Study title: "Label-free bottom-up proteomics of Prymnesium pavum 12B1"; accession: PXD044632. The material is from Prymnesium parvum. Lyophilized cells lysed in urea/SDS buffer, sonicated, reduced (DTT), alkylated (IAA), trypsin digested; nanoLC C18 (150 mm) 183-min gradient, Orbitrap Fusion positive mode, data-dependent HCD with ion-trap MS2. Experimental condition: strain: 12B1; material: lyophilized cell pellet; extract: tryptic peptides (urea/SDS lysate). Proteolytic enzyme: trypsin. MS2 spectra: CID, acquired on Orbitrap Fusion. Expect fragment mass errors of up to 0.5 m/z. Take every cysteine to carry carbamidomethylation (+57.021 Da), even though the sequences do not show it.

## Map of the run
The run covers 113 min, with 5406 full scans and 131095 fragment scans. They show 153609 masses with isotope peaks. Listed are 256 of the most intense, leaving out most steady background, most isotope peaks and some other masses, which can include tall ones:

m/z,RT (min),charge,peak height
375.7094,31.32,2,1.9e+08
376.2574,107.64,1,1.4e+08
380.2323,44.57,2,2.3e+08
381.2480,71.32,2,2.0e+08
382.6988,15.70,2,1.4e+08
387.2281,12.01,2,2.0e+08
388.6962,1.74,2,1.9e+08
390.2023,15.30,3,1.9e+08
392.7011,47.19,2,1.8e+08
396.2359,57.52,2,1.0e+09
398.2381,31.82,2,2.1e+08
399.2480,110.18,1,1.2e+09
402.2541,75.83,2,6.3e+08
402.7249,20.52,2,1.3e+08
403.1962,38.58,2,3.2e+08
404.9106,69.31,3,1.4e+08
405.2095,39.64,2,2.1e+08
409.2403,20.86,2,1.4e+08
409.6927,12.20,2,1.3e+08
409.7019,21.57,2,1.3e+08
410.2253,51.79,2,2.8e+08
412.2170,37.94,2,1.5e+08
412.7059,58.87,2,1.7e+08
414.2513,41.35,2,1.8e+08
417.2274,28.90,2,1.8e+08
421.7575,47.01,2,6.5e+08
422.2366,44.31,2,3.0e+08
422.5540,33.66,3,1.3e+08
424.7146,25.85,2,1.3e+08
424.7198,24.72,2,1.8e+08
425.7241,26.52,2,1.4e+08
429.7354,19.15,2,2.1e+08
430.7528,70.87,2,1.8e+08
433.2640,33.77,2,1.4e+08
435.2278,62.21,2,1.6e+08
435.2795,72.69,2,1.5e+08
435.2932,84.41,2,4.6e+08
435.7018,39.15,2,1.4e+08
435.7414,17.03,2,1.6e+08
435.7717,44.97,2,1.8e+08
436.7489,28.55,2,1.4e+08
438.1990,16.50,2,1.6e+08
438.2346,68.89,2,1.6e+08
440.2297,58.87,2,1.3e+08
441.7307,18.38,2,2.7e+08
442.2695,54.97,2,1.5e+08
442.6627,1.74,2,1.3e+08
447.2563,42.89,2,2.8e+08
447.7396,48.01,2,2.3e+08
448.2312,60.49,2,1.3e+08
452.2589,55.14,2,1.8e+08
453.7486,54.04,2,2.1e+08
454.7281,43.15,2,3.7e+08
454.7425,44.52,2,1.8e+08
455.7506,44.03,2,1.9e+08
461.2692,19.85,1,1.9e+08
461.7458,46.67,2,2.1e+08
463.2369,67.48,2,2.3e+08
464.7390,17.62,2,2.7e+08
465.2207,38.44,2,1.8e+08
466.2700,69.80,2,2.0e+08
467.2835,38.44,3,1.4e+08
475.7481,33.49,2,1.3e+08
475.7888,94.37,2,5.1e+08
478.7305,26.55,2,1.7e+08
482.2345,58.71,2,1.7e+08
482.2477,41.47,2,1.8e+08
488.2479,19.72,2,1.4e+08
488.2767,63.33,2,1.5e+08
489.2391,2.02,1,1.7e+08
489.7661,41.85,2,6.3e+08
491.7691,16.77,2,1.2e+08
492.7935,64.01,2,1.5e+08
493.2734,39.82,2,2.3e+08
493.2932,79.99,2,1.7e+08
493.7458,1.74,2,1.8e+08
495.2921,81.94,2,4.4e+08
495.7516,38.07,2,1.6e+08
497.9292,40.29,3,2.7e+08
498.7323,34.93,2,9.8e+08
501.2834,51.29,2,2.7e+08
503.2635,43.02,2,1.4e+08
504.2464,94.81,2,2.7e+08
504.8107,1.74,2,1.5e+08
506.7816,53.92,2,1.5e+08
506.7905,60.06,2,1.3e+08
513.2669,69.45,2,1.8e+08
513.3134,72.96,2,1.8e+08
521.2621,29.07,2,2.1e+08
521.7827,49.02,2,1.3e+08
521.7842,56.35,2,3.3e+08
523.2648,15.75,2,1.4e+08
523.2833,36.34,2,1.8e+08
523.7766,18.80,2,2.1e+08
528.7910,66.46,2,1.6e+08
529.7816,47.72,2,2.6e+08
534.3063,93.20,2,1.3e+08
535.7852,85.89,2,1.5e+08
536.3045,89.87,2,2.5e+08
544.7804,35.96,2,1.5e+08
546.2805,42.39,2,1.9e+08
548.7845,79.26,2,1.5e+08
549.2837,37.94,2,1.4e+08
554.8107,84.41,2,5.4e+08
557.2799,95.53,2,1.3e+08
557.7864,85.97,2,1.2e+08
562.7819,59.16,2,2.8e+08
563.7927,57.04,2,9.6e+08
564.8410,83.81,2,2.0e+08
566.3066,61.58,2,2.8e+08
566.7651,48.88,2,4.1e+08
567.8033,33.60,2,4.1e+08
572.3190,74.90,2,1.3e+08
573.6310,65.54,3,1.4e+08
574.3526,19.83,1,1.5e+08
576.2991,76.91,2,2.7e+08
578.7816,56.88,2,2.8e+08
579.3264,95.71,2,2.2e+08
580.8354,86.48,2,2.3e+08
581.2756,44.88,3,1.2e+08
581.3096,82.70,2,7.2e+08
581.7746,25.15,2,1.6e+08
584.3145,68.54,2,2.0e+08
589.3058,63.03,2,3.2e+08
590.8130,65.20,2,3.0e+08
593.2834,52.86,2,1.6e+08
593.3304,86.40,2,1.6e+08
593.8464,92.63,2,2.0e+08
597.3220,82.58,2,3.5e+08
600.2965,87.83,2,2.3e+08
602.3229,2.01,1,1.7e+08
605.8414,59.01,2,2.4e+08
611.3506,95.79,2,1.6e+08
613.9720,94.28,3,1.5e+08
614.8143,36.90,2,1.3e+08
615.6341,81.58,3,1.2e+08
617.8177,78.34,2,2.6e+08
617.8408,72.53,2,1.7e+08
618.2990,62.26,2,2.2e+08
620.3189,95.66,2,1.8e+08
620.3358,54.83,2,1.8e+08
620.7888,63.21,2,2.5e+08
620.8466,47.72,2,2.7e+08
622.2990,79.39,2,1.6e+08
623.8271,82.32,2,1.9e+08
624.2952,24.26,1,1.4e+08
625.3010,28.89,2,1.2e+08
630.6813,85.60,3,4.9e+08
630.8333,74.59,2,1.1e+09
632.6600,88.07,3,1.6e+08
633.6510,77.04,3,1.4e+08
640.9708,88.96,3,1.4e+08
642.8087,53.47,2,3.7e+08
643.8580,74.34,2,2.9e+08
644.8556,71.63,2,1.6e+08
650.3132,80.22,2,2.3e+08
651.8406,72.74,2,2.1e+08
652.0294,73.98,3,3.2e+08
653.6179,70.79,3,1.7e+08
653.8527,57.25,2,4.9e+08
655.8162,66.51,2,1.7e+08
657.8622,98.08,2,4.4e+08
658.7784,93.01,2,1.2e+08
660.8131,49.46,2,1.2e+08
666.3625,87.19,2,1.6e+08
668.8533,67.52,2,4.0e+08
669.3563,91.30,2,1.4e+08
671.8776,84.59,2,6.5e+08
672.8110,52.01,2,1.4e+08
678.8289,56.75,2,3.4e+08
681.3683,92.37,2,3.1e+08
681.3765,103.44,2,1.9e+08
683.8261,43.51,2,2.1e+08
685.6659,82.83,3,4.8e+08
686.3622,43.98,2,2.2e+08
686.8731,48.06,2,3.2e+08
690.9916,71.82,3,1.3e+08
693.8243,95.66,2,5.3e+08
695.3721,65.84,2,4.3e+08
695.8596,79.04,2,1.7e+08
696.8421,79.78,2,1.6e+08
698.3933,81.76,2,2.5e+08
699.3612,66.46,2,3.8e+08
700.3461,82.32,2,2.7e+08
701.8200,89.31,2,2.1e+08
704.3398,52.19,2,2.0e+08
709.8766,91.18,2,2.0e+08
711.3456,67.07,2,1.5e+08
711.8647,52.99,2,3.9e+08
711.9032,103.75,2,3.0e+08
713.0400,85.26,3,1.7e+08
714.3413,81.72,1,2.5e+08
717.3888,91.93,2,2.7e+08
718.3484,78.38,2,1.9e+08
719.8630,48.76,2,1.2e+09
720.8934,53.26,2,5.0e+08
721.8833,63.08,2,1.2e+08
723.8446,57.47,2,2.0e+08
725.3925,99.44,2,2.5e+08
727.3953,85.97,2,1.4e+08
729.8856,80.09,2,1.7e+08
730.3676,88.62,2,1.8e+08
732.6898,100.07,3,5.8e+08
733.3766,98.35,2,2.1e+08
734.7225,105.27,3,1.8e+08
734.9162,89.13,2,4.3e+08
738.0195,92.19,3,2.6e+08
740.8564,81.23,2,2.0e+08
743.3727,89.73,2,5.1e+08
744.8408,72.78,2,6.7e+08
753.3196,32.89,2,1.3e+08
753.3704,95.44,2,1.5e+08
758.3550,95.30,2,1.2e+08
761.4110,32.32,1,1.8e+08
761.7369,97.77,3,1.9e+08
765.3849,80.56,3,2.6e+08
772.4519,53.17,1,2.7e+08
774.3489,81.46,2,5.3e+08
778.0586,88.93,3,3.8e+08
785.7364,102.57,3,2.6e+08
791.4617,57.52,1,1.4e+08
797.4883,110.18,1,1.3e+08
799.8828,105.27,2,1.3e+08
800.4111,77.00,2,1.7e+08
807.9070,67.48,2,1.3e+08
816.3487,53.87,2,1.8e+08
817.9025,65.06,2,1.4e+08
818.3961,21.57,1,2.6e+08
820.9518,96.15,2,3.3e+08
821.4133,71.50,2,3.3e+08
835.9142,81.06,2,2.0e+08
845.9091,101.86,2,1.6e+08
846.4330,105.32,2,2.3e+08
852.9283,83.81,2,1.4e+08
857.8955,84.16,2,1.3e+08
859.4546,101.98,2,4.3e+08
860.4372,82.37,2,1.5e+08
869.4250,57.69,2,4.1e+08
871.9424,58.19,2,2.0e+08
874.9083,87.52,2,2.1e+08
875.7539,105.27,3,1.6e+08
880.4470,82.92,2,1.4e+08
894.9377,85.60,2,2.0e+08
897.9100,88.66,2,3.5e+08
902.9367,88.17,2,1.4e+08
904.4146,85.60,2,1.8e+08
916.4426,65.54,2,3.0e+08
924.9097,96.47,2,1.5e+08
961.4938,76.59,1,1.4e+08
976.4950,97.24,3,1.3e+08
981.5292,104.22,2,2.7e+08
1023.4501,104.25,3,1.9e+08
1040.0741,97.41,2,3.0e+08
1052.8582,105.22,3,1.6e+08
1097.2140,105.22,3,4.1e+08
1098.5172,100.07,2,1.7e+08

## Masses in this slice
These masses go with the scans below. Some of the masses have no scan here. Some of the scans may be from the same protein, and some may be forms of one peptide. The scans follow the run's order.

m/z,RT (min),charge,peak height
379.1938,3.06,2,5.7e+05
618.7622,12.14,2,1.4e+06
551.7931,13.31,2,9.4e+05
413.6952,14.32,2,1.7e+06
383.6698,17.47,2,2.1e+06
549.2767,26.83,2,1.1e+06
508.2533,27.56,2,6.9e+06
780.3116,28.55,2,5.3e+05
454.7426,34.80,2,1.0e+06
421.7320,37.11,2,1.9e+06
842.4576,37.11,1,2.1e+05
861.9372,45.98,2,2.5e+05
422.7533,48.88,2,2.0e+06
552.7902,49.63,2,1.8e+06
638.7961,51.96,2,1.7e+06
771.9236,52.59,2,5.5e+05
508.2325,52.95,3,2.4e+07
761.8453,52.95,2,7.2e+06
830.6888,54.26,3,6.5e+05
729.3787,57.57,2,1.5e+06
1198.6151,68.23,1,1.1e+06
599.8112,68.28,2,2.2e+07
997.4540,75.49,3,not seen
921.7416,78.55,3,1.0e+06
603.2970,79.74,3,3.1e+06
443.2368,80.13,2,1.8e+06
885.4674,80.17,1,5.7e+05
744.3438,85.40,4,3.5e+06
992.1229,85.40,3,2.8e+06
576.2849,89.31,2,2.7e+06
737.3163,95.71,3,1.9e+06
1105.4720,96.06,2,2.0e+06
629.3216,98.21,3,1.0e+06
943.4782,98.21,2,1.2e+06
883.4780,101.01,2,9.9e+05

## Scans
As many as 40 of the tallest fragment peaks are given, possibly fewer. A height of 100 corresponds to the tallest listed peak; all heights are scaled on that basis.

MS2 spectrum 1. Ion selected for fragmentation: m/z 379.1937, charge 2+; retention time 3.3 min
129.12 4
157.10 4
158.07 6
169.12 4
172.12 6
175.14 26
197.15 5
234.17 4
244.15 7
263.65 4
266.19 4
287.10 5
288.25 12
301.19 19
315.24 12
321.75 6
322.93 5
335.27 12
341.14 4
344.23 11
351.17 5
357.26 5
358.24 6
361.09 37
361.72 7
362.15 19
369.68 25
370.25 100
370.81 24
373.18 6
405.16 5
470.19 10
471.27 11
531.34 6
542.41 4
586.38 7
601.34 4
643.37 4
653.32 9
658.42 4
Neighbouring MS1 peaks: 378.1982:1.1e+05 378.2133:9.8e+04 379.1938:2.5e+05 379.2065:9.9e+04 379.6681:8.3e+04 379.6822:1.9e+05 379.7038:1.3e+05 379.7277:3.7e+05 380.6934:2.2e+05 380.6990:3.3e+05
Possible sequences:
* NGDINPK (prob. 99%)
Annotation: y2 at 244.15, y3 at 358.24, y4 at 471.27, y5 at 586.38, y6 at 643.37, b2 at 172.12, b3 at 287.10, y1-H2O at 129.12, y3-NH3 at 341.14, precursor-H2O++ at 370.25

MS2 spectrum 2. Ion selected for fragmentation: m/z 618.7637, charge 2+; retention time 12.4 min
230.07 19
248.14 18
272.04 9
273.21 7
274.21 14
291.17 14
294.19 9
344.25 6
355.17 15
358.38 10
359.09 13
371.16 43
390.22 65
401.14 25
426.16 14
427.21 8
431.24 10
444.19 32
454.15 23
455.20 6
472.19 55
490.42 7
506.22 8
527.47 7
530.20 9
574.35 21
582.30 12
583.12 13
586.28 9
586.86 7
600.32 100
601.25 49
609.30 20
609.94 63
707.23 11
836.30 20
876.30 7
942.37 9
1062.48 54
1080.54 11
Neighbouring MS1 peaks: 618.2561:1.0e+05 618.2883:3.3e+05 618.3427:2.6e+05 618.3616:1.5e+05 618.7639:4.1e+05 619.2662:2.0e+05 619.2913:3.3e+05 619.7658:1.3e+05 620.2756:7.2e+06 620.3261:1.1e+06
Possible sequences:
* REDECSVADR (prob. 99%)
Annotation: y5++ at 274.21, y6 at 707.23, y7 at 836.30, y9 at 1080.54, b3 at 401.14, b4 at 530.20, b7 at 876.30, b9 at 1062.48, y2-H2O at 272.04, y3-NH3 at 344.25, precursor-H2O++ at 609.94

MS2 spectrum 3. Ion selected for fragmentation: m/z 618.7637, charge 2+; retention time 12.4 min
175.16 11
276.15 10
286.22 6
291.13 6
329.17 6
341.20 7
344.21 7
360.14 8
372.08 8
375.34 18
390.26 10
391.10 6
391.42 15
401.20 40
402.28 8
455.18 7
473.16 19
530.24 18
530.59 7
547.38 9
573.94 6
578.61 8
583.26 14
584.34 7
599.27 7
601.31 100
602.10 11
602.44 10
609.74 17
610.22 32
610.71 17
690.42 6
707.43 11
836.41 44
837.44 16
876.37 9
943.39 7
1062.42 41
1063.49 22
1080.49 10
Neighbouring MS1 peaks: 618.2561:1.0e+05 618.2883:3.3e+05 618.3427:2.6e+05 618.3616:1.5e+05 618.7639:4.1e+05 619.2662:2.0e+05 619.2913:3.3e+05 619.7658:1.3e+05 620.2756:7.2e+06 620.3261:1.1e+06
Same precursor as scan 2 and at about the same time. The peaks in common include that scan's b3, b4, b7, b9, y6, y7 and y9.
Possible sequences:
* REDECSVADR (prob. 99%)
Annotation: y1 at 175.16, y5 at 547.38, y6 at 707.43, y7 at 836.41, y9 at 1080.49, b2 at 286.22, b3 at 401.20, b4 at 530.24, b7 at 876.37, b9 at 1062.42, y3-NH3 at 344.21, precursor-H2O++ at 610.22, b3 isotope at 402.28, y7 isotope at 837.44, b9 isotope at 1063.49

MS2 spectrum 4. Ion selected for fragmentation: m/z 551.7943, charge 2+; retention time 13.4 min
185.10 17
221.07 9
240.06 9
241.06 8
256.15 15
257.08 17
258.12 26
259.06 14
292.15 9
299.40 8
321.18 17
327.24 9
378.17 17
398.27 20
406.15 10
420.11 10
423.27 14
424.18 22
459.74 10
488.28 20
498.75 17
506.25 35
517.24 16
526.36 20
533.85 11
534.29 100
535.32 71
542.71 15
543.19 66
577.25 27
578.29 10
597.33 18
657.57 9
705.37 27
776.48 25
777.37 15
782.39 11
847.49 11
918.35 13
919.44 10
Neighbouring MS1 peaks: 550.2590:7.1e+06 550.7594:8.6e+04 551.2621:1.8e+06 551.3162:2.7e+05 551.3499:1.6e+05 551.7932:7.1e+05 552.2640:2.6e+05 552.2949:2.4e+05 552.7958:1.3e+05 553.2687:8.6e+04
Possible sequences:
* ALAAAQAGQSSK (prob. 99%)
Annotation: y3 at 321.18, y5 at 506.25, y6 at 577.25, y7 at 705.37, y8 at 776.48, y9 at 847.49, y9++ at 424.18, y10 at 918.35, y10++ at 459.74, b2 at 185.10, b3 at 256.15, b4 at 327.24, b5 at 398.27, b6 at 526.36, b7 at 597.33, b9 at 782.39, y5-H2O at 488.28, precursor-H2O++ at 543.19, y6 isotope at 578.29, y8 isotope at 777.37, y10 isotope at 919.44

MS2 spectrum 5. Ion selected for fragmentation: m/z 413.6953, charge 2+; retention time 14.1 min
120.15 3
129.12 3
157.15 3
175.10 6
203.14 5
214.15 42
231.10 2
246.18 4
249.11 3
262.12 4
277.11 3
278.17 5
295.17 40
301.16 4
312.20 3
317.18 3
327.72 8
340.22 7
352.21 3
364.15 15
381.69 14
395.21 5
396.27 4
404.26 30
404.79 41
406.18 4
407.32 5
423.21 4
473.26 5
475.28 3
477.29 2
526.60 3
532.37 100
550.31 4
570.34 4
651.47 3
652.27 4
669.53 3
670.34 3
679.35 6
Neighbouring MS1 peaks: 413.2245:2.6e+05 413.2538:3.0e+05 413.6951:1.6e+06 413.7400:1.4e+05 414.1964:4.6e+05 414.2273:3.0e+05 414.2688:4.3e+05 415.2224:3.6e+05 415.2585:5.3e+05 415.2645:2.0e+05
Possible sequences:
* FM(ox)GASAAR (prob. 99%)
Annotation: y1 at 175.10, y2 at 246.18, y3 at 317.18, y4 at 404.26, y5 at 475.28, y6 at 532.37, y7 at 679.35, y7++ at 340.22, b2 at 295.17, b3 at 352.21, b4 at 423.21, b7 at 652.27, y1-H2O at 157.15, b2-H2O at 277.11, a4 at 395.21, precursor-H2O++ at 404.79

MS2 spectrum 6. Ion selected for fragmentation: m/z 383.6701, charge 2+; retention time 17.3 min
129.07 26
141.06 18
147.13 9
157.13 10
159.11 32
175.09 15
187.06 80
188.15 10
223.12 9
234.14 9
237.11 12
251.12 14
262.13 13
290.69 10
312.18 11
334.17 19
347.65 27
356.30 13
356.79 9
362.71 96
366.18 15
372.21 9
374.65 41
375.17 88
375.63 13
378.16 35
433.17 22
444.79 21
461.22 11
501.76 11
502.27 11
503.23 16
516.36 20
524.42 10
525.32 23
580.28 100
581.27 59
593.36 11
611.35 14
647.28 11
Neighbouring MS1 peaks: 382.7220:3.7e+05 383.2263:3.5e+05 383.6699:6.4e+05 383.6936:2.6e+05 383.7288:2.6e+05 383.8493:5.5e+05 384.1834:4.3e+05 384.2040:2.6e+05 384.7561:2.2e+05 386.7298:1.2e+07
Possible sequences: no reliable match

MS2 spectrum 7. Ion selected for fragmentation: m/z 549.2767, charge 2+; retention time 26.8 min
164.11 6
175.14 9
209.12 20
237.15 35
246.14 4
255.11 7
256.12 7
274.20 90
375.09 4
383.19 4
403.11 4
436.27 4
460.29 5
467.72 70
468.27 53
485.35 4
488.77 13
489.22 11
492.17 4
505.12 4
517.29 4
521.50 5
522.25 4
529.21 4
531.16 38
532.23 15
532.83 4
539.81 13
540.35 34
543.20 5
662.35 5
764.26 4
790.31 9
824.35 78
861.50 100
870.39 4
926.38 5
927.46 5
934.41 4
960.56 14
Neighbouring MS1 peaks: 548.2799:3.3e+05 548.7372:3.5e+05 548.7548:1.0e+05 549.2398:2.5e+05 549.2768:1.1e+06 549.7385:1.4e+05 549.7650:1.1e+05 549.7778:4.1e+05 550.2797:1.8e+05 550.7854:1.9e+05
Possible sequences:
* HVAQLCDVR (prob. 99%)
Annotation: y1 at 175.14, y2 at 274.20, y5 at 662.35, y6 at 790.31, y7 at 861.50, y8 at 960.56, b2 at 237.15, b4 at 436.27, b7 at 824.35, a2 at 209.12, precursor-H2O++ at 540.35

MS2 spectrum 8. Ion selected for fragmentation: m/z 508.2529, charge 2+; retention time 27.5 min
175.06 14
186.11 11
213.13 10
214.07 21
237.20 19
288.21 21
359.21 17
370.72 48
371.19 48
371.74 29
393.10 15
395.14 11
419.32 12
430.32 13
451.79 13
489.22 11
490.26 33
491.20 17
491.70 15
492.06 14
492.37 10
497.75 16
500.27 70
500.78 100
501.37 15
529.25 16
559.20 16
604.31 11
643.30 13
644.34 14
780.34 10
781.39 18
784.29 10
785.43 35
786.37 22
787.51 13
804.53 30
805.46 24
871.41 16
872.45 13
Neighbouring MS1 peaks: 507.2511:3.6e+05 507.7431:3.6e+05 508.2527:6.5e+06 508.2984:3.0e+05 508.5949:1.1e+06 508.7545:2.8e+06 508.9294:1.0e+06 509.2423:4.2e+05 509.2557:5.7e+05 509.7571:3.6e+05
Possible sequences: no reliable match

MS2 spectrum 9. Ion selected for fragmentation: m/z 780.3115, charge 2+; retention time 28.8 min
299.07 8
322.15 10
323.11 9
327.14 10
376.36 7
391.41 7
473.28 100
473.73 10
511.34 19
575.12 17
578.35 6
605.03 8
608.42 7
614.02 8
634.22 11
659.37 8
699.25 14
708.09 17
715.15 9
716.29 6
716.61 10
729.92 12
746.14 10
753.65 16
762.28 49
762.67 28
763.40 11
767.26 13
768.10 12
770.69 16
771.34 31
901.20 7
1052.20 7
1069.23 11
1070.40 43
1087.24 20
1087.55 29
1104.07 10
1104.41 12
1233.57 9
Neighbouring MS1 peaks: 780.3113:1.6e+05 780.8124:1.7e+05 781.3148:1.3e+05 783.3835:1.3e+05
Possible sequences:
* YYEENSDGEPSNR (prob. 99%)
Annotation: y3 at 376.36, y4 at 473.28, y6 at 659.37, y10 at 1104.41, y11 at 1233.57, b2 at 327.14, b5 at 699.25, b7 at 901.20, b9 at 1087.24, y11-H2O++ at 608.42, b9-H2O at 1069.23, b9-NH3 at 1070.40, a2 at 299.07, precursor-H2O++ at 771.34

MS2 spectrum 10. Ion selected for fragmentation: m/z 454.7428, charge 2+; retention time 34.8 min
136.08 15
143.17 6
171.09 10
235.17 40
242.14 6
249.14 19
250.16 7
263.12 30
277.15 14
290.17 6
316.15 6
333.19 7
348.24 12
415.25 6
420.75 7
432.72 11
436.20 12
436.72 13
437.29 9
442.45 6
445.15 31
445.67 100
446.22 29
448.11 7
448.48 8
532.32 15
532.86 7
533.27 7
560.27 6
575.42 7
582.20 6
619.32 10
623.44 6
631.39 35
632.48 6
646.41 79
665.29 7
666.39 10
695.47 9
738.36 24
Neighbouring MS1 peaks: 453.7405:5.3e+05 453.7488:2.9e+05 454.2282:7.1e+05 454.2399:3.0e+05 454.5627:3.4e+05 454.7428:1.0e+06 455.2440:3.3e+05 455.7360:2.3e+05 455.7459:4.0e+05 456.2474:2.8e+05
Possible sequences:
* YVAEIASR (prob. 99%)
Annotation: y3 at 333.19, y5 at 575.42, y6 at 646.41, b2 at 263.12, a2 at 235.17, a6 at 619.32, precursor-H2O++ at 445.67

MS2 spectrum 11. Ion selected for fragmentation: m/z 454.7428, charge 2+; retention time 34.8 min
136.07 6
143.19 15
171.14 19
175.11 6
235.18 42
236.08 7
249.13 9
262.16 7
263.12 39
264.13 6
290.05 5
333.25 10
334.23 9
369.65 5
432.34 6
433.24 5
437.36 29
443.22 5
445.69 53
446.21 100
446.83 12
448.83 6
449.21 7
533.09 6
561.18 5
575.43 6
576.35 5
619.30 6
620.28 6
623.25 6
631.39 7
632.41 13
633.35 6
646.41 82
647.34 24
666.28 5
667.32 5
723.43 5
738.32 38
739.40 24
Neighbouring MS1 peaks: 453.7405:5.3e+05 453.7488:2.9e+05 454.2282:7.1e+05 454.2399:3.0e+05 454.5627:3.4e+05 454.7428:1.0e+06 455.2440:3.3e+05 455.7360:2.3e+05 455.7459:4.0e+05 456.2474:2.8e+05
The same precursor as scan 10 and at about the same time. Recurring here: scan 10's b2, y3, y5 and y6.
Possible sequences:
* YVAEIASR (prob. 99%)
Annotation: y1 at 175.11, y2 at 262.16, y3 at 333.25, y5 at 575.43, y6 at 646.41, b2 at 263.12, b3 at 334.23, b5 at 576.35, a2 at 235.18, precursor-H2O++ at 445.69

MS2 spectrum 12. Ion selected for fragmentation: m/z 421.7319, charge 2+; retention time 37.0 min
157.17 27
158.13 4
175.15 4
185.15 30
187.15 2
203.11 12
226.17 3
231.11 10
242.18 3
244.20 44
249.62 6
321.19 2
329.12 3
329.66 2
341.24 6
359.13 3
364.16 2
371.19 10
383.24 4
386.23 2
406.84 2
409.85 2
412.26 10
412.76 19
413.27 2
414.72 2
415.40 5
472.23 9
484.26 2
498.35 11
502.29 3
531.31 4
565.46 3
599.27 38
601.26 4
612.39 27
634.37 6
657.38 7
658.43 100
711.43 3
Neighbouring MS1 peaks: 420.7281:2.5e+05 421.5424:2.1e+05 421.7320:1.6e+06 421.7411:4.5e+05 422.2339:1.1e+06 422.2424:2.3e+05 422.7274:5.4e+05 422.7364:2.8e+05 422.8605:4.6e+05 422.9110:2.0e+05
Possible sequences:
* ALGEIDPK (prob. 99%)
Annotation: y2 at 244.20, y3 at 359.13, y4 at 472.23, y5 at 601.26, y6 at 658.43, y6++ at 329.66, y7++ at 386.23, b2 at 185.15, b3 at 242.18, b4 at 371.19, b5 at 484.26, b6 at 599.27, y2-H2O at 226.17, y3-H2O at 341.24, a2 at 157.17, precursor-H2O++ at 412.76

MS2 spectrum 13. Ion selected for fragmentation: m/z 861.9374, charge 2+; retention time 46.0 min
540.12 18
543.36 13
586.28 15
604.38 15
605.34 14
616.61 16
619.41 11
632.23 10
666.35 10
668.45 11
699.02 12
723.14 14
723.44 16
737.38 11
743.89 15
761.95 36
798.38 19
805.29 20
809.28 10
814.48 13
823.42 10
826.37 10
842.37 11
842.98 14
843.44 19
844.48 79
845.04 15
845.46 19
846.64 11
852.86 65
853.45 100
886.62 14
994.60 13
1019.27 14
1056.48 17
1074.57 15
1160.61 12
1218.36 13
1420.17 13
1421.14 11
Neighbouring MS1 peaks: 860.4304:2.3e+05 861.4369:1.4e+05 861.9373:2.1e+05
Possible sequences:
* EAPELQGGVTHVTTQR (prob. 90%)
Annotation: y5 at 604.38, y7 at 842.37, y14++ at 761.95, b5 at 540.12, b6 at 668.45, b12 at 1218.36, y5-H2O at 586.28, precursor-H2O++ at 852.86

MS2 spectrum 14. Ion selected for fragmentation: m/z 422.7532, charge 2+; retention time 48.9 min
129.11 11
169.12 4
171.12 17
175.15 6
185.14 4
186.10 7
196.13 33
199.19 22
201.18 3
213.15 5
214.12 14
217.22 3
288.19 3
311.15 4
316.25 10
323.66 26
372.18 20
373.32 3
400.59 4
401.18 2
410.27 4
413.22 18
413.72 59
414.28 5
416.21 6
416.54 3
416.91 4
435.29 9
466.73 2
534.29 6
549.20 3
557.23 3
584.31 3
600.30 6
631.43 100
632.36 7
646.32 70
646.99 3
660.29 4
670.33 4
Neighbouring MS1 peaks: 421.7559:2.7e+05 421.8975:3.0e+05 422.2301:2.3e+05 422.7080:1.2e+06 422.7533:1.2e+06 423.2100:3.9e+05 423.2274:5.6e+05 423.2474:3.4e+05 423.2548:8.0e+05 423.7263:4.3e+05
Possible sequences:
* (fo)-GKPVFIR (prob. 80%)
Annotation: y1 at 175.15, y2 at 288.19, y3 at 435.29, y4 at 534.29, y5 at 631.43, y5++ at 316.25, b2 at 214.12, b3 at 311.15, b4 at 410.27, b5 at 557.23, b6 at 670.33, b2-H2O at 196.13, a2 at 186.10, precursor-H2O++ at 413.72, y5 isotope at 632.36

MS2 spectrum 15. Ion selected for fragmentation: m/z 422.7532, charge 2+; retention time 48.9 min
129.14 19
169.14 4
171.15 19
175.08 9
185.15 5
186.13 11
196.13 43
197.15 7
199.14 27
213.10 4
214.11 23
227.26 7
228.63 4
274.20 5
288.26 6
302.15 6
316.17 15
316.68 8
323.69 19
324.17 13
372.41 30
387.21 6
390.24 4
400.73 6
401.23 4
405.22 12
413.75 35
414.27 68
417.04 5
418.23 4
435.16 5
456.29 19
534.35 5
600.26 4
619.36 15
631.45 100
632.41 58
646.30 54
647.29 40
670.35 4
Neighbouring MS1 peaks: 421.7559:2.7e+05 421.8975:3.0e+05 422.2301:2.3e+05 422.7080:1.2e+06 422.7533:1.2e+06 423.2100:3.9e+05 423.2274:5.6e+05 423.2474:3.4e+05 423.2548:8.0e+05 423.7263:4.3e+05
Possible sequences:
* (fo)-GKPVFIR (prob. 80%)
Annotation: y1 at 175.08, y2 at 288.26, y3 at 435.16, y4 at 534.35, y5 at 631.45, y5++ at 316.17, b2 at 214.11, b6 at 670.35, b2-H2O at 196.13, a2 at 186.13, precursor-H2O++ at 413.75

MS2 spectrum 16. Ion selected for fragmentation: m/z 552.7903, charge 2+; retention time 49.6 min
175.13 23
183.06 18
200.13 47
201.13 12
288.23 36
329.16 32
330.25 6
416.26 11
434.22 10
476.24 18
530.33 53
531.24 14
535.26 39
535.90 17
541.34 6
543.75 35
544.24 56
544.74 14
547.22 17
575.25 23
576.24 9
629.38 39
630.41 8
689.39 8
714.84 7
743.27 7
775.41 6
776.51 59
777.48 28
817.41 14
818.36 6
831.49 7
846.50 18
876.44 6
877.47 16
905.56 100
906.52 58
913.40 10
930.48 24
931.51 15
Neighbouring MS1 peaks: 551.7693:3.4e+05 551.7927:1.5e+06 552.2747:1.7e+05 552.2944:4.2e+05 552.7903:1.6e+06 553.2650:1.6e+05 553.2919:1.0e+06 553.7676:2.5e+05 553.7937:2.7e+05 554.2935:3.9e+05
Possible sequences:
* AQEFVNQIR (prob. 99%)
Annotation: y1 at 175.13, y2 at 288.23, y3 at 416.26, y4 at 530.33, y5 at 629.38, y6 at 776.51, y7 at 905.56, b2 at 200.13, b3 at 329.16, b4 at 476.24, b5 at 575.25, b6 at 689.39, b7 at 817.41, b8 at 930.48, b2-NH3 at 183.06, b8-NH3 at 913.40, precursor-H2O++ at 544.24, y4 isotope at 531.24, b5 isotope at 576.24, y5 isotope at 630.41, y6 isotope at 777.48, b7 isotope at 818.36, y7 isotope at 906.52, b8 isotope at 931.51

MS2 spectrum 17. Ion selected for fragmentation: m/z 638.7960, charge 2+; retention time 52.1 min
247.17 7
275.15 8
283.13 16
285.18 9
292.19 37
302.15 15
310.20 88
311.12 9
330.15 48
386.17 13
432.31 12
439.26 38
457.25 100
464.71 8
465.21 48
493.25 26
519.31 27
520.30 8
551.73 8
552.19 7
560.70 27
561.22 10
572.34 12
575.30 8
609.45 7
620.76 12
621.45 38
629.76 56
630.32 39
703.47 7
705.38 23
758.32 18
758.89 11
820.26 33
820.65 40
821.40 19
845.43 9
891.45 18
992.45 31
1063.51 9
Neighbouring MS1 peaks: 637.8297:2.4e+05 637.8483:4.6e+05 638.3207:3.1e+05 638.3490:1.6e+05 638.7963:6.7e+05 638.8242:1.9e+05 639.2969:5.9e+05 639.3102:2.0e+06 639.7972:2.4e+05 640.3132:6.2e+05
Possible sequences:
* GVQTADWSDAAR (prob. 99%)
Annotation: y4 at 432.31, y5 at 519.31, y6 at 705.38, y7 at 820.26, y8 at 891.45, y9 at 992.45, y10++ at 560.70, b3 at 285.18, b4 at 386.17, b5 at 457.25, b6 at 572.34, b7 at 758.32, b8 at 845.43, b5-H2O at 439.26, precursor-H2O++ at 629.76, y5 isotope at 520.30

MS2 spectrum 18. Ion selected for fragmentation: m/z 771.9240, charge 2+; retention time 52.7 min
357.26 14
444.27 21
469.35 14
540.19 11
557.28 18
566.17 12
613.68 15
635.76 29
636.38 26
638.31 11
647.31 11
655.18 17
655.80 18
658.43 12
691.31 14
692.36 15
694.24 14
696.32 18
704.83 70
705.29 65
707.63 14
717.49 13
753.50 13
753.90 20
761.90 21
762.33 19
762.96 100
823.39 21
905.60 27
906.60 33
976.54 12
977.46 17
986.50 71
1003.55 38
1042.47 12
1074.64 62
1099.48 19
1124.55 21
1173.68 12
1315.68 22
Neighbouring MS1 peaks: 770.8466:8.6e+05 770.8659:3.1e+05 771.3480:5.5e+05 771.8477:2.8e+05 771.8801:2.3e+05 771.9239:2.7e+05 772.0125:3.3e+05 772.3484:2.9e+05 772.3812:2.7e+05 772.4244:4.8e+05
Possible sequences:
* IGAQVASTQTAASPLK (prob. 90%)
Annotation: y3 at 357.26, y4 at 444.27, y10 at 1003.55, y11 at 1074.64, y12 at 1173.68, b5 at 469.35, b6 at 540.19, b12 at 1099.48, y10-NH3 at 986.50, precursor-H2O++ at 762.96

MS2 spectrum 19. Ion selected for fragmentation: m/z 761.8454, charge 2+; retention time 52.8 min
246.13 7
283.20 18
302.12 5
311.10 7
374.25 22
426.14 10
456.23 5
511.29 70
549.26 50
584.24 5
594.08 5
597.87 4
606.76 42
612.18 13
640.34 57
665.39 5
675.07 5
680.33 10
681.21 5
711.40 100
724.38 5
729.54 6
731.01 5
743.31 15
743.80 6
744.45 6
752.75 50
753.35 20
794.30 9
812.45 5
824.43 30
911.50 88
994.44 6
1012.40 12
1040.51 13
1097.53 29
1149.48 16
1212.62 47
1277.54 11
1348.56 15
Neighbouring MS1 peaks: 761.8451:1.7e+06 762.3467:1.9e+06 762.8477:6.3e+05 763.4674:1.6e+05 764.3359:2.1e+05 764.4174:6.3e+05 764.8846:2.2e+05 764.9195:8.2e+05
Possible sequences:
* YFDGESLAEHQAR (prob. 99%)
Annotation: y2 at 246.13, y3 at 374.25, y4 at 511.29, y5 at 640.34, y6 at 711.40, y7 at 824.43, y8 at 911.50, y8++ at 456.23, y9 at 1040.51, y10 at 1097.53, y10++ at 549.26, y11 at 1212.62, y11++ at 606.76, y12++ at 680.33, b2 at 311.10, b3 at 426.14, b5 at 612.18, b7 at 812.45, b9 at 1012.40, b10 at 1149.48, b11 at 1277.54, b12 at 1348.56, y11-H2O++ at 597.87, b5-H2O at 594.08, b7-H2O at 794.30, b9-H2O at 994.44, a2 at 283.20, a5 at 584.24, precursor-H2O++ at 752.75

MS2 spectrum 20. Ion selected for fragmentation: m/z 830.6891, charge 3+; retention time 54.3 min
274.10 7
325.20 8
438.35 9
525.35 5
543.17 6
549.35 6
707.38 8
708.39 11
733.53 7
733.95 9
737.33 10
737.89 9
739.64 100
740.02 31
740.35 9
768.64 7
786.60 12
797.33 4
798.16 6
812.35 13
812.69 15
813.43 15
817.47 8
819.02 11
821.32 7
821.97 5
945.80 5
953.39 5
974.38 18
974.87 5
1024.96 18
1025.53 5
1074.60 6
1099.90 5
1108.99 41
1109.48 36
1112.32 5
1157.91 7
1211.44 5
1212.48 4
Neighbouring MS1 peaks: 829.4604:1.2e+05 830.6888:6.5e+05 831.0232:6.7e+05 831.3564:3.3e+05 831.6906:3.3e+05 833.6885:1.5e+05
Possible sequences:
* WSPATGEQTSTCAADHDVCPTAK (prob. 60%)
Annotation: y15++ at 817.47, y17++ at 945.80, y18++ at 974.38, y19++ at 1024.96, y20+++ at 707.38, y21++ at 1108.99, y21+++ at 739.64, b2 at 274.10, b5 at 543.17, b5-H2O at 525.35

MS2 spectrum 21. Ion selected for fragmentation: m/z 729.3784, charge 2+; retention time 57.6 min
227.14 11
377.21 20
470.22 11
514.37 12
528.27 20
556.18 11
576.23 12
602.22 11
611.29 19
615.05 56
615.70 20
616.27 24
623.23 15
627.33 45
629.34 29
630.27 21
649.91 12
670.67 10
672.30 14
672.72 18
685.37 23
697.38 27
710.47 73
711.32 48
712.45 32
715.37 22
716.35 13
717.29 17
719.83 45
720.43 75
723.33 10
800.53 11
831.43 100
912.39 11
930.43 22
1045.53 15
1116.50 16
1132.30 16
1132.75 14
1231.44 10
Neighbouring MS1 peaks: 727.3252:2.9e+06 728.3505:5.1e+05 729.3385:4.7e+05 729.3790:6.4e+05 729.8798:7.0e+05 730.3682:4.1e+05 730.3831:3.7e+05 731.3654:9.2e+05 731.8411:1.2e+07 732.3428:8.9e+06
Possible sequences:
* ILVSDVTPGSQADR (prob. 99%)
Annotation: y5 at 576.23, y8 at 831.43, y9 at 930.43, y10 at 1045.53, y12 at 1231.44, y13++ at 672.72, b2 at 227.14, b5 at 528.27, b6 at 627.33, y9-H2O at 912.39, y10-H2O++ at 514.37, b7-H2O at 710.47, precursor-H2O++ at 720.43

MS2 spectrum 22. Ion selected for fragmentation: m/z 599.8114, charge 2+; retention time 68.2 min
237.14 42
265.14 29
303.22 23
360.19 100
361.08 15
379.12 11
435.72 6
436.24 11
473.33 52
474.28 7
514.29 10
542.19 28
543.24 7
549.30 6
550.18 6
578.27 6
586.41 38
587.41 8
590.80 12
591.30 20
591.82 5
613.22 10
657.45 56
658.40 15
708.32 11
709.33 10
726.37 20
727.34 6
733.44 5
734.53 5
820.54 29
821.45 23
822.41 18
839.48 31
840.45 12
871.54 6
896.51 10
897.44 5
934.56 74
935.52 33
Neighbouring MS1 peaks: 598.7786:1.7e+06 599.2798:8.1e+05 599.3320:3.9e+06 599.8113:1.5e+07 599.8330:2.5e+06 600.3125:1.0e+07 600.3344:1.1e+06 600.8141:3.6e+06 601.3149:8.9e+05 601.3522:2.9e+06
Possible sequences:
* TYNYALIGGAR (prob. 99%)
Annotation: y3 at 303.22, y4 at 360.19, y5 at 473.33, y6 at 586.41, y7 at 657.45, y8 at 820.54, y9 at 934.56, y10++ at 549.30, b2 at 265.14, b3 at 379.12, b4 at 542.19, b5 at 613.22, b6 at 726.37, b7 at 839.48, b8 at 896.51, b6-H2O at 708.32, a2 at 237.14, a4 at 514.29, precursor-H2O++ at 590.80, y4 isotope at 361.08, y5 isotope at 474.28, b4 isotope at 543.24, y6 isotope at 587.41, y7 isotope at 658.40, b6 isotope at 727.34, b7 isotope at 840.45, b8 isotope at 897.44, y9 isotope at 935.52

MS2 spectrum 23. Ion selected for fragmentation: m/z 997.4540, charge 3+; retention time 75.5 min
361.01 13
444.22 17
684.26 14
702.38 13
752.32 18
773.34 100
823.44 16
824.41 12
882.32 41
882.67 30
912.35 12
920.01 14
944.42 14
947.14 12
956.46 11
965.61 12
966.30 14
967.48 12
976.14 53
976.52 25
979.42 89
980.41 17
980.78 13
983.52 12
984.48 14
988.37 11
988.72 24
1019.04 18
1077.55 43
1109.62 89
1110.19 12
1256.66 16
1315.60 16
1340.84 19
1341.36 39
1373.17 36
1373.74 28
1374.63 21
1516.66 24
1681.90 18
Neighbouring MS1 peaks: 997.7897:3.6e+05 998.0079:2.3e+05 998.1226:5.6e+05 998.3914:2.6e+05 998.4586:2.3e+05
Possible sequences:
* ARTDEEIEAATSVPM(ox)SELRDPEADDAR (prob. 90%)
Annotation: y3 at 361.01, y7 at 773.34, y18++ at 988.72, b4 at 444.22, b6 at 702.38, b8 at 944.42, b20++ at 1109.62, b24++ at 1315.60, b25++ at 1373.17, y18-H2O++ at 979.42, y24-H2O+++ at 882.32, b6-H2O at 684.26, b12-H2O at 1256.66, y13-NH3++ or y13-H2O++ at 752.32, b13 or y12 at 1373.74

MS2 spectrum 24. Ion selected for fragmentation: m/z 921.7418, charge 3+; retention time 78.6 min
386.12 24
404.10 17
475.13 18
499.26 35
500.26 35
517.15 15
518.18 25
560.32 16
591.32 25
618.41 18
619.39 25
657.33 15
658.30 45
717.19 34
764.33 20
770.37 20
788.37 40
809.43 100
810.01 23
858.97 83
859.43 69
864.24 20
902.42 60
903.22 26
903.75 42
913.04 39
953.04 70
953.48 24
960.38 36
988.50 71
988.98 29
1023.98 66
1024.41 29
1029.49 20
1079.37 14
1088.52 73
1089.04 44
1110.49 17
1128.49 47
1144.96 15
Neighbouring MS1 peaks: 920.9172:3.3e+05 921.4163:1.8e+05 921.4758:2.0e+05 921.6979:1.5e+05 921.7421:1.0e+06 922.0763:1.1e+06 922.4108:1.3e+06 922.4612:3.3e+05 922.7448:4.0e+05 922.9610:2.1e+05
Relative to scan 23, the neutral mass is about 227.14 Da lighter. The peaks in common include scan 23's y18++. Moved by the same mass: scan 23's b6 to 475.13 (b4 here), b8 to 717.19 (b6 here).
Possible sequences:
* TDEEIEAATSVPM(ox)SELRDPEADDAR (prob. 90%)
Annotation: y14++ at 809.43, y15++ at 858.97, y16++ at 902.42, y17++ at 953.04, y18++ at 988.50, y19++ at 1023.98, y20++ at 1088.52, b4 at 475.13, b6 at 717.19, b7 at 788.37, b9 at 960.38, b7-H2O at 770.37, b10-H2O at 1029.49, b11-H2O at 1128.49, a5 at 560.32, y21++ or b21++ at 1144.96

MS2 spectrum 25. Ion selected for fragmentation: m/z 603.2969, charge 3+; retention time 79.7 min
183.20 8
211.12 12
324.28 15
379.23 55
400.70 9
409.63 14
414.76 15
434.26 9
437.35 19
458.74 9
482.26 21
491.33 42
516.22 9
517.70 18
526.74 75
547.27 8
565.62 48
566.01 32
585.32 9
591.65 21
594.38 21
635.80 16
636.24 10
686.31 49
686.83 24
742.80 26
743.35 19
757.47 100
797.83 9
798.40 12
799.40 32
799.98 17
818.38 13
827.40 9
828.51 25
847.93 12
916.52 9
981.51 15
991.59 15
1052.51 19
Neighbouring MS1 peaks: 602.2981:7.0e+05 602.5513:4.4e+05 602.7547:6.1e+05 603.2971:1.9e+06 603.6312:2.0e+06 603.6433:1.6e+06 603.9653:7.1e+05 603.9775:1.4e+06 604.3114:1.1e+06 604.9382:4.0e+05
Possible sequences:
* LPLLTSSDYDEHVYR (prob. 99%)
Annotation: y6 at 818.38, y7 at 981.51, y7++ at 491.33, y10++ at 635.80, y12++ at 742.80, y13++ at 799.40, y14++ at 847.93, y14+++ at 565.62, b2 at 211.12, b3 at 324.28, b8 at 827.40, a2 at 183.20, y3 or b4 at 437.35, y11++ or b12++ at 686.31

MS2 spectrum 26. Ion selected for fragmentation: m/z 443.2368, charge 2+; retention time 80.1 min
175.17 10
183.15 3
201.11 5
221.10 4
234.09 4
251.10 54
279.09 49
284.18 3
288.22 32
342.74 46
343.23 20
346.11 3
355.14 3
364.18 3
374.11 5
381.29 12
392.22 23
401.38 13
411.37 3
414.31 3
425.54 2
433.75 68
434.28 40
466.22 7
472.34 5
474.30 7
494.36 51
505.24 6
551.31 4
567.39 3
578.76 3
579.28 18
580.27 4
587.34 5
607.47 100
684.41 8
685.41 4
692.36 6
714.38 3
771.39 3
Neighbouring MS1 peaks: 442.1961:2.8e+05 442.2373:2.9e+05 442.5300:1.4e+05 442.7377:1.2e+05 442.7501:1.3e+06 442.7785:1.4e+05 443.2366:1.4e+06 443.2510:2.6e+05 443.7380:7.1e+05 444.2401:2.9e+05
Possible sequences:
* DYILFSK (prob. 98%)
Annotation: y2 at 234.09, y3 at 381.29, y4 at 494.36, y5 at 607.47, b2 at 279.09, b3 at 392.22, b4 at 505.24, b3-H2O at 374.11, a2 at 251.10, precursor-H2O++ at 433.75

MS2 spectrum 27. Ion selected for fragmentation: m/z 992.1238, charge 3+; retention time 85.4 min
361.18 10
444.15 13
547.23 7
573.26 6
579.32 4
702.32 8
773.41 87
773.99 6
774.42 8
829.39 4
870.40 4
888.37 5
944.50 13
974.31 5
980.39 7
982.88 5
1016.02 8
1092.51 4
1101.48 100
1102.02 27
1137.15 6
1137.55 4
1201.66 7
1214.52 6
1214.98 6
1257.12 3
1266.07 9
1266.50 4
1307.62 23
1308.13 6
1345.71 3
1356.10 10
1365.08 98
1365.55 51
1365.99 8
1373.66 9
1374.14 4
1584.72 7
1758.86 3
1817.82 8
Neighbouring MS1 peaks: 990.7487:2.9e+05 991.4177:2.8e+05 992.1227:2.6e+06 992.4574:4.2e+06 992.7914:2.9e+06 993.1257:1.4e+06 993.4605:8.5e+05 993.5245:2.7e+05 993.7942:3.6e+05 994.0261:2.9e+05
Compared with scan 23, the neutral mass is about 15.99 Da lighter. The peaks in common include scan 23's b4, b6, b8, y3 and y7. Moved by the same mass, divided by the ion's charge: scan 23's b20++ to 1101.48, b24++ to 1307.62, b25++ to 1365.08, y18++ to 980.39.
Possible sequences:
* ARTDEEIEAATSVPMSELRDPEADDAR (prob. 99%)
Annotation: y3 at 361.18, y5 at 547.23, y7 at 773.41, y8 at 888.37, y10++ at 579.32, y18++ at 980.39, y19++ at 1016.02, y21++ at 1137.15, y22++ at 1201.66, y23++ at 1266.07, y25++ at 1374.14, b4 at 444.15, b5 at 573.26, b6 at 702.32, b8 at 944.50, b17 at 1817.82, b20++ at 1101.48, b22++ at 1214.52, b24++ at 1307.62, b25++ at 1365.08, y8-H2O at 870.40, y23-H2O++ at 1257.12, b20-H2O++ at 1092.51, b25-H2O++ at 1356.10, y12 or b13 at 1373.66

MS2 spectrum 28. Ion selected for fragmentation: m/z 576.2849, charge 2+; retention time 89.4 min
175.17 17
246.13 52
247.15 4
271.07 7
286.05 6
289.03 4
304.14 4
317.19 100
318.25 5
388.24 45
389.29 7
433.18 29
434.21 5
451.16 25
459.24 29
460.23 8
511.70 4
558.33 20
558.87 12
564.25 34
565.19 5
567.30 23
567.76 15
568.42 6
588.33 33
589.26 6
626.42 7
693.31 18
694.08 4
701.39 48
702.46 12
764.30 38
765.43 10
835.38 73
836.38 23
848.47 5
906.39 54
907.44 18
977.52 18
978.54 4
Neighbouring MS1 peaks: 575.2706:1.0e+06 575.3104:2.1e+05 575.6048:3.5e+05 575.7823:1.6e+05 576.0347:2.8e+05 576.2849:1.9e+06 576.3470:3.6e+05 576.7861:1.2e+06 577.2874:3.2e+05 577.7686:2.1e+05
Possible sequences:
* (ac)-SSSFLEAAAAR (prob. 99%)
Annotation: y1 at 175.17, y2 at 246.13, y3 at 317.19, y4 at 388.24, y5 at 459.24, y6 at 588.33, y7 at 701.39, y8 at 848.47, y10++ at 511.70, b3 at 304.14, b4 at 451.16, b5 at 564.25, b6 at 693.31, b7 at 764.30, b8 at 835.38, b9 at 906.39, b10 at 977.52, b3-H2O at 286.05, b4-H2O at 433.18, precursor-H2O++ at 567.30, y4 isotope at 389.29, b4-H2O isotope at 434.21, y5 isotope at 460.23, b5 isotope at 565.19, y6 isotope at 589.26, y7 isotope at 702.46, b7 isotope at 765.43, b8 isotope at 836.38, b9 isotope at 907.44, b10 isotope at 978.54

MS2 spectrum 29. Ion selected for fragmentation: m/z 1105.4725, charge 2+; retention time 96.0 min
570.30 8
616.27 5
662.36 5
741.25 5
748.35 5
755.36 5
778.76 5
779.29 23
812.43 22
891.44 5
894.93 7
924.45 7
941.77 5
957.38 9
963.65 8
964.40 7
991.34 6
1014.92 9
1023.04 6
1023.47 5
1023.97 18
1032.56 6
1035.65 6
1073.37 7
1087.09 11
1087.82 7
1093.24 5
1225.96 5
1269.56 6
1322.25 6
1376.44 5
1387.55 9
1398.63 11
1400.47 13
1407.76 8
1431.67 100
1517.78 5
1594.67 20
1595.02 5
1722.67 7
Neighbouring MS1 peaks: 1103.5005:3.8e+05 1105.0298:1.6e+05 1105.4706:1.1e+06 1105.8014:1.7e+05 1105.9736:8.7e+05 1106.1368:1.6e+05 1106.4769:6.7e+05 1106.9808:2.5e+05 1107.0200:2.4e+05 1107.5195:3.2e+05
Possible sequences:
* LDVCQYPDDYEGGQFFTR (prob. 90%)
Annotation: y4 at 570.30, y6 at 755.36, y7 at 812.43, y12 at 1431.67, y13 at 1594.67, y14 at 1722.67, b5 at 616.27, b6 at 779.29, b8 at 991.34, b10 at 1269.56, b11 at 1398.63, y8-NH3 at 924.45

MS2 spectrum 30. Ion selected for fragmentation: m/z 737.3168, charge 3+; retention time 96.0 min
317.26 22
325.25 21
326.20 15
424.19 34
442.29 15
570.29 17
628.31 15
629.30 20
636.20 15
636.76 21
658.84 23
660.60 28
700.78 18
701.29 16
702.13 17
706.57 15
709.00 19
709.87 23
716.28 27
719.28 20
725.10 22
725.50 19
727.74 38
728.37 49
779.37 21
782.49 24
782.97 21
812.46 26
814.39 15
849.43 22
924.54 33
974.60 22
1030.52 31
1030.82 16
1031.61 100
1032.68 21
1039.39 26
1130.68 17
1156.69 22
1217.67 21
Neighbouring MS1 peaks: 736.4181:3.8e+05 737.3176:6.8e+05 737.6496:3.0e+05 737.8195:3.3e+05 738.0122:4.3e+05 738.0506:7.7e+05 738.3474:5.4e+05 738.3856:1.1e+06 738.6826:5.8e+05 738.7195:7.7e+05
Same neutral mass as scan 29, in a different charge state and at about the same time. Recurring here: scan 29's b6, y4 and y7.
Possible sequences:
* LDVCQYPDDYEGGQFFTR (prob. 60%)
Annotation: y4 at 570.29, y7 at 812.46, y12++ at 716.28, b6 at 779.37, b12++ at 728.37, y11-H2O++ at 658.84, b12-H2O++ at 719.28

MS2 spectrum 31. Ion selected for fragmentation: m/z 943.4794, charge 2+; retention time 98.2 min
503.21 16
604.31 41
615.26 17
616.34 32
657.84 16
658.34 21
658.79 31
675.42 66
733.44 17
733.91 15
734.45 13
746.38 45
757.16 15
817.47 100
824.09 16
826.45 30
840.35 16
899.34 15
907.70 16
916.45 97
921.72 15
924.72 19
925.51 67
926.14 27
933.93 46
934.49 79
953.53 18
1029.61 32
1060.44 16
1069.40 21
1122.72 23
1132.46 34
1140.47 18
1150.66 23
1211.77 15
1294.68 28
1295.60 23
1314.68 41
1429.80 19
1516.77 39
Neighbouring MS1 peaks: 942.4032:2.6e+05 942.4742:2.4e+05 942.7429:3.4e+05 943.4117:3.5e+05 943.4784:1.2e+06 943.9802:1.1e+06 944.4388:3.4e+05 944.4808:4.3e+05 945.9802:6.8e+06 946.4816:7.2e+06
Possible sequences:
* QGAISDGDLIVAAATGVDGR (prob. 99%)
Annotation: y5 at 503.21, y6 at 604.31, y7 at 675.42, y8 at 746.38, y9 at 817.47, y10 at 916.45, y11 at 1029.61, y14 at 1314.68, y14++ at 657.84, y15 at 1429.80, y16 at 1516.77, b12 at 1140.47, b13 at 1211.77, b9-NH3 at 840.35, b10-NH3 at 953.53, precursor-H2O++ at 934.49

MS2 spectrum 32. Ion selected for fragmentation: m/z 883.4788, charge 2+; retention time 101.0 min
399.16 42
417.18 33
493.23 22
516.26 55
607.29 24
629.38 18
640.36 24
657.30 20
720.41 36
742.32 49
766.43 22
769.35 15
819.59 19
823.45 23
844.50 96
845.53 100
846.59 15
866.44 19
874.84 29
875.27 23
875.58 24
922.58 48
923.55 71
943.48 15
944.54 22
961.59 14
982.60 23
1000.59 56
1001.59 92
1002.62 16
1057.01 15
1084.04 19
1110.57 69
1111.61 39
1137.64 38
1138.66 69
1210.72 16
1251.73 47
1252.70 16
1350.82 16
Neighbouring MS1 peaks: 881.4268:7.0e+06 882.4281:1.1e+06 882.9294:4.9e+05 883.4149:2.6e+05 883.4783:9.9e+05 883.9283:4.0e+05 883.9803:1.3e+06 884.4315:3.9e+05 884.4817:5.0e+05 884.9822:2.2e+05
Possible sequences:
* (ac)-SSSLVLHGVPLSQPFR (prob. 90%)
Annotation: y7 at 844.50, y8 at 943.48, y9 at 1000.59, y10 at 1137.64, b4 at 417.18, b5 at 516.26, b6 at 629.38, b7 at 766.43, b8 at 823.45, b9 at 922.58, y9-H2O at 982.60, b4-H2O at 399.16, b10-H2O at 1001.59, precursor-H2O++ at 874.84, b10-H2O isotope at 1002.62

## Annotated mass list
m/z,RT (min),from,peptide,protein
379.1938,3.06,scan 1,NGDINPK,Endonuclease/exonuclease/phosphatase domain-containing protein (A0AB34JLM5)
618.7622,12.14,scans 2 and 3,REDECSVADR,Uncharacterized protein (A0AB34K409)
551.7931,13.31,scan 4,ALAAAQAGQSSK,Glutathione transferase (A0AB34JRE9)
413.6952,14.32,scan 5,FM(ox)GASAAR,"Cytochrome b-c1 complex subunit Rieske, mitochondrial (A0AB34KBF1)"
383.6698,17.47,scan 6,not assigned,-
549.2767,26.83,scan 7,HVAQLCDVR,Uncharacterized protein (A0AB34K409)
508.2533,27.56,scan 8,not assigned,-
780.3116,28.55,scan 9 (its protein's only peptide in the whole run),YYEENSDGEPSNR,Uncharacterized protein (A0AB34J9T1) (rests on one peptide)
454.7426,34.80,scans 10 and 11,YVAEIASR,Histone deacetylase domain-containing protein (A0AB34JJ02)
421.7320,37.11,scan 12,ALGEIDPK,Uncharacterized protein (A0AB34K409)
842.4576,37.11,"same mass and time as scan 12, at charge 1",ALGEIDPK,Uncharacterized protein (A0AB34K409)
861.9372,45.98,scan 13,EAPELQGGVTHVTTQR,Protein kinase domain-containing protein (A0AB34IAC3)
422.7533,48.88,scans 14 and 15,(fo)-GKPVFIR (uncertain),"Cytochrome b-c1 complex subunit Rieske, mitochondrial (A0AB34KBF1), if the peptide is right"
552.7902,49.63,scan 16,AQEFVNQIR,Nuclear pore complex NUP2/50/61 domain-containing protein (A0AB34JLU4)
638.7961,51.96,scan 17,GVQTADWSDAAR,Nuclear pore complex NUP2/50/61 domain-containing protein (A0AB34JLU4)
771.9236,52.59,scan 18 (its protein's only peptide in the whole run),IGAQVASTQTAASPLK,Calcium-transporting ATPase (A0AB34IU29) (rests on one peptide)
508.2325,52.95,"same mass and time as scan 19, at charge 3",YFDGESLAEHQAR,"Cytochrome b-c1 complex subunit Rieske, mitochondrial (A0AB34KBF1)"
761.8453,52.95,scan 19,YFDGESLAEHQAR,"Cytochrome b-c1 complex subunit Rieske, mitochondrial (A0AB34KBF1)"
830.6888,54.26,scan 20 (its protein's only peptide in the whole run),WSPATGEQTSTCAADHDVCPTAK (uncertain),"NADH:ubiquinone oxidoreductase intermediate-associated protein 30 domain-containing protein (A0AB34K0G4), if the peptide is right (rests on one peptide)"
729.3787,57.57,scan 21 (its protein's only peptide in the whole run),ILVSDVTPGSQADR,peptidylprolyl isomerase (A0AB34ITM6) (rests on one peptide)
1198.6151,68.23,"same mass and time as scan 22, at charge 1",TYNYALIGGAR,"Cytochrome b-c1 complex subunit Rieske, mitochondrial (A0AB34KBF1)"
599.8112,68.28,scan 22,TYNYALIGGAR,"Cytochrome b-c1 complex subunit Rieske, mitochondrial (A0AB34KBF1)"
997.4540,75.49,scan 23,ARTDEEIEAATSVPM(ox)SELRDPEADDAR,"Cytochrome b-c1 complex subunit Rieske, mitochondrial (A0AB34KBF1)"
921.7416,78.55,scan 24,TDEEIEAATSVPM(ox)SELRDPEADDAR,"Cytochrome b-c1 complex subunit Rieske, mitochondrial (A0AB34KBF1)"
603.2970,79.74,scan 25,LPLLTSSDYDEHVYR,Uncharacterized protein (A0AB34K409)
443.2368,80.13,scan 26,DYILFSK,Endonuclease/exonuclease/phosphatase domain-containing protein (A0AB34JLM5)
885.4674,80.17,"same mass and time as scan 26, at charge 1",DYILFSK,Endonuclease/exonuclease/phosphatase domain-containing protein (A0AB34JLM5)
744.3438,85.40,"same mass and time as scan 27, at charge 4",ARTDEEIEAATSVPMSELRDPEADDAR,"Cytochrome b-c1 complex subunit Rieske, mitochondrial (A0AB34KBF1)"
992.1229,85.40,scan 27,ARTDEEIEAATSVPMSELRDPEADDAR,"Cytochrome b-c1 complex subunit Rieske, mitochondrial (A0AB34KBF1)"
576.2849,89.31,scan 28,(ac)-SSSFLEAAAAR,Rab-GAP TBC domain-containing protein (A0AB34J659)
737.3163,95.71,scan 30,LDVCQYPDDYEGGQFFTR (uncertain),"Rab-GAP TBC domain-containing protein (A0AB34J659), if the peptide is right"
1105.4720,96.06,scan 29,LDVCQYPDDYEGGQFFTR,Rab-GAP TBC domain-containing protein (A0AB34J659)
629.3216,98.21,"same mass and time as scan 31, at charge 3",QGAISDGDLIVAAATGVDGR,Endonuclease/exonuclease/phosphatase domain-containing protein (A0AB34JLM5)
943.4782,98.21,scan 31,QGAISDGDLIVAAATGVDGR,Endonuclease/exonuclease/phosphatase domain-containing protein (A0AB34JLM5)
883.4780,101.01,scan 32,(ac)-SSSLVLHGVPLSQPFR,Glutathione transferase (A0AB34JRE9)

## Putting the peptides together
- Scans 1, 26 and 31: 3 peptides of Endonuclease/exonuclease/phosphatase domain-containing protein (AB1Y20_021290, A0AB34JLM5). These scans cover residues 320-339 and 444-457 of its 502 residues.
- Scans 2, 3, 7, 12 and 25: 4 peptides of Uncharacterized protein (AB1Y20_009243, A0AB34K409). These scans cover residues 203-217, 317-335 and 374-381 of its 457 residues.
- Scans 4 and 32: 2 peptides of Glutathione transferase (AB1Y20_018344, A0AB34JRE9). These scans cover residues 2-17 and 242-253 of its 254 residues.
- Scans 5, 19, 22, 23, 24 and 27: 5 peptides of Cytochrome b-c1 complex subunit Rieske, mitochondrial (AB1Y20_000785, A0AB34KBF1). These scans cover residues 47-59, 69-87 and 135-161 of its 231 residues. Scans 14 and 15 may belong here too.
- Scans 16 and 17: 2 peptides of Nuclear pore complex NUP2/50/61 domain-containing protein (AB1Y20_017641, A0AB34JLU4). These scans cover residues 293-304 and 518-526 of its 532 residues.
- Scans 28 and 29: 2 peptides of Rab-GAP TBC domain-containing protein (AB1Y20_005406, A0AB34J659). These scans cover residues 2-12 and 260-277 of its 334 residues. Scan 30 may belong here too.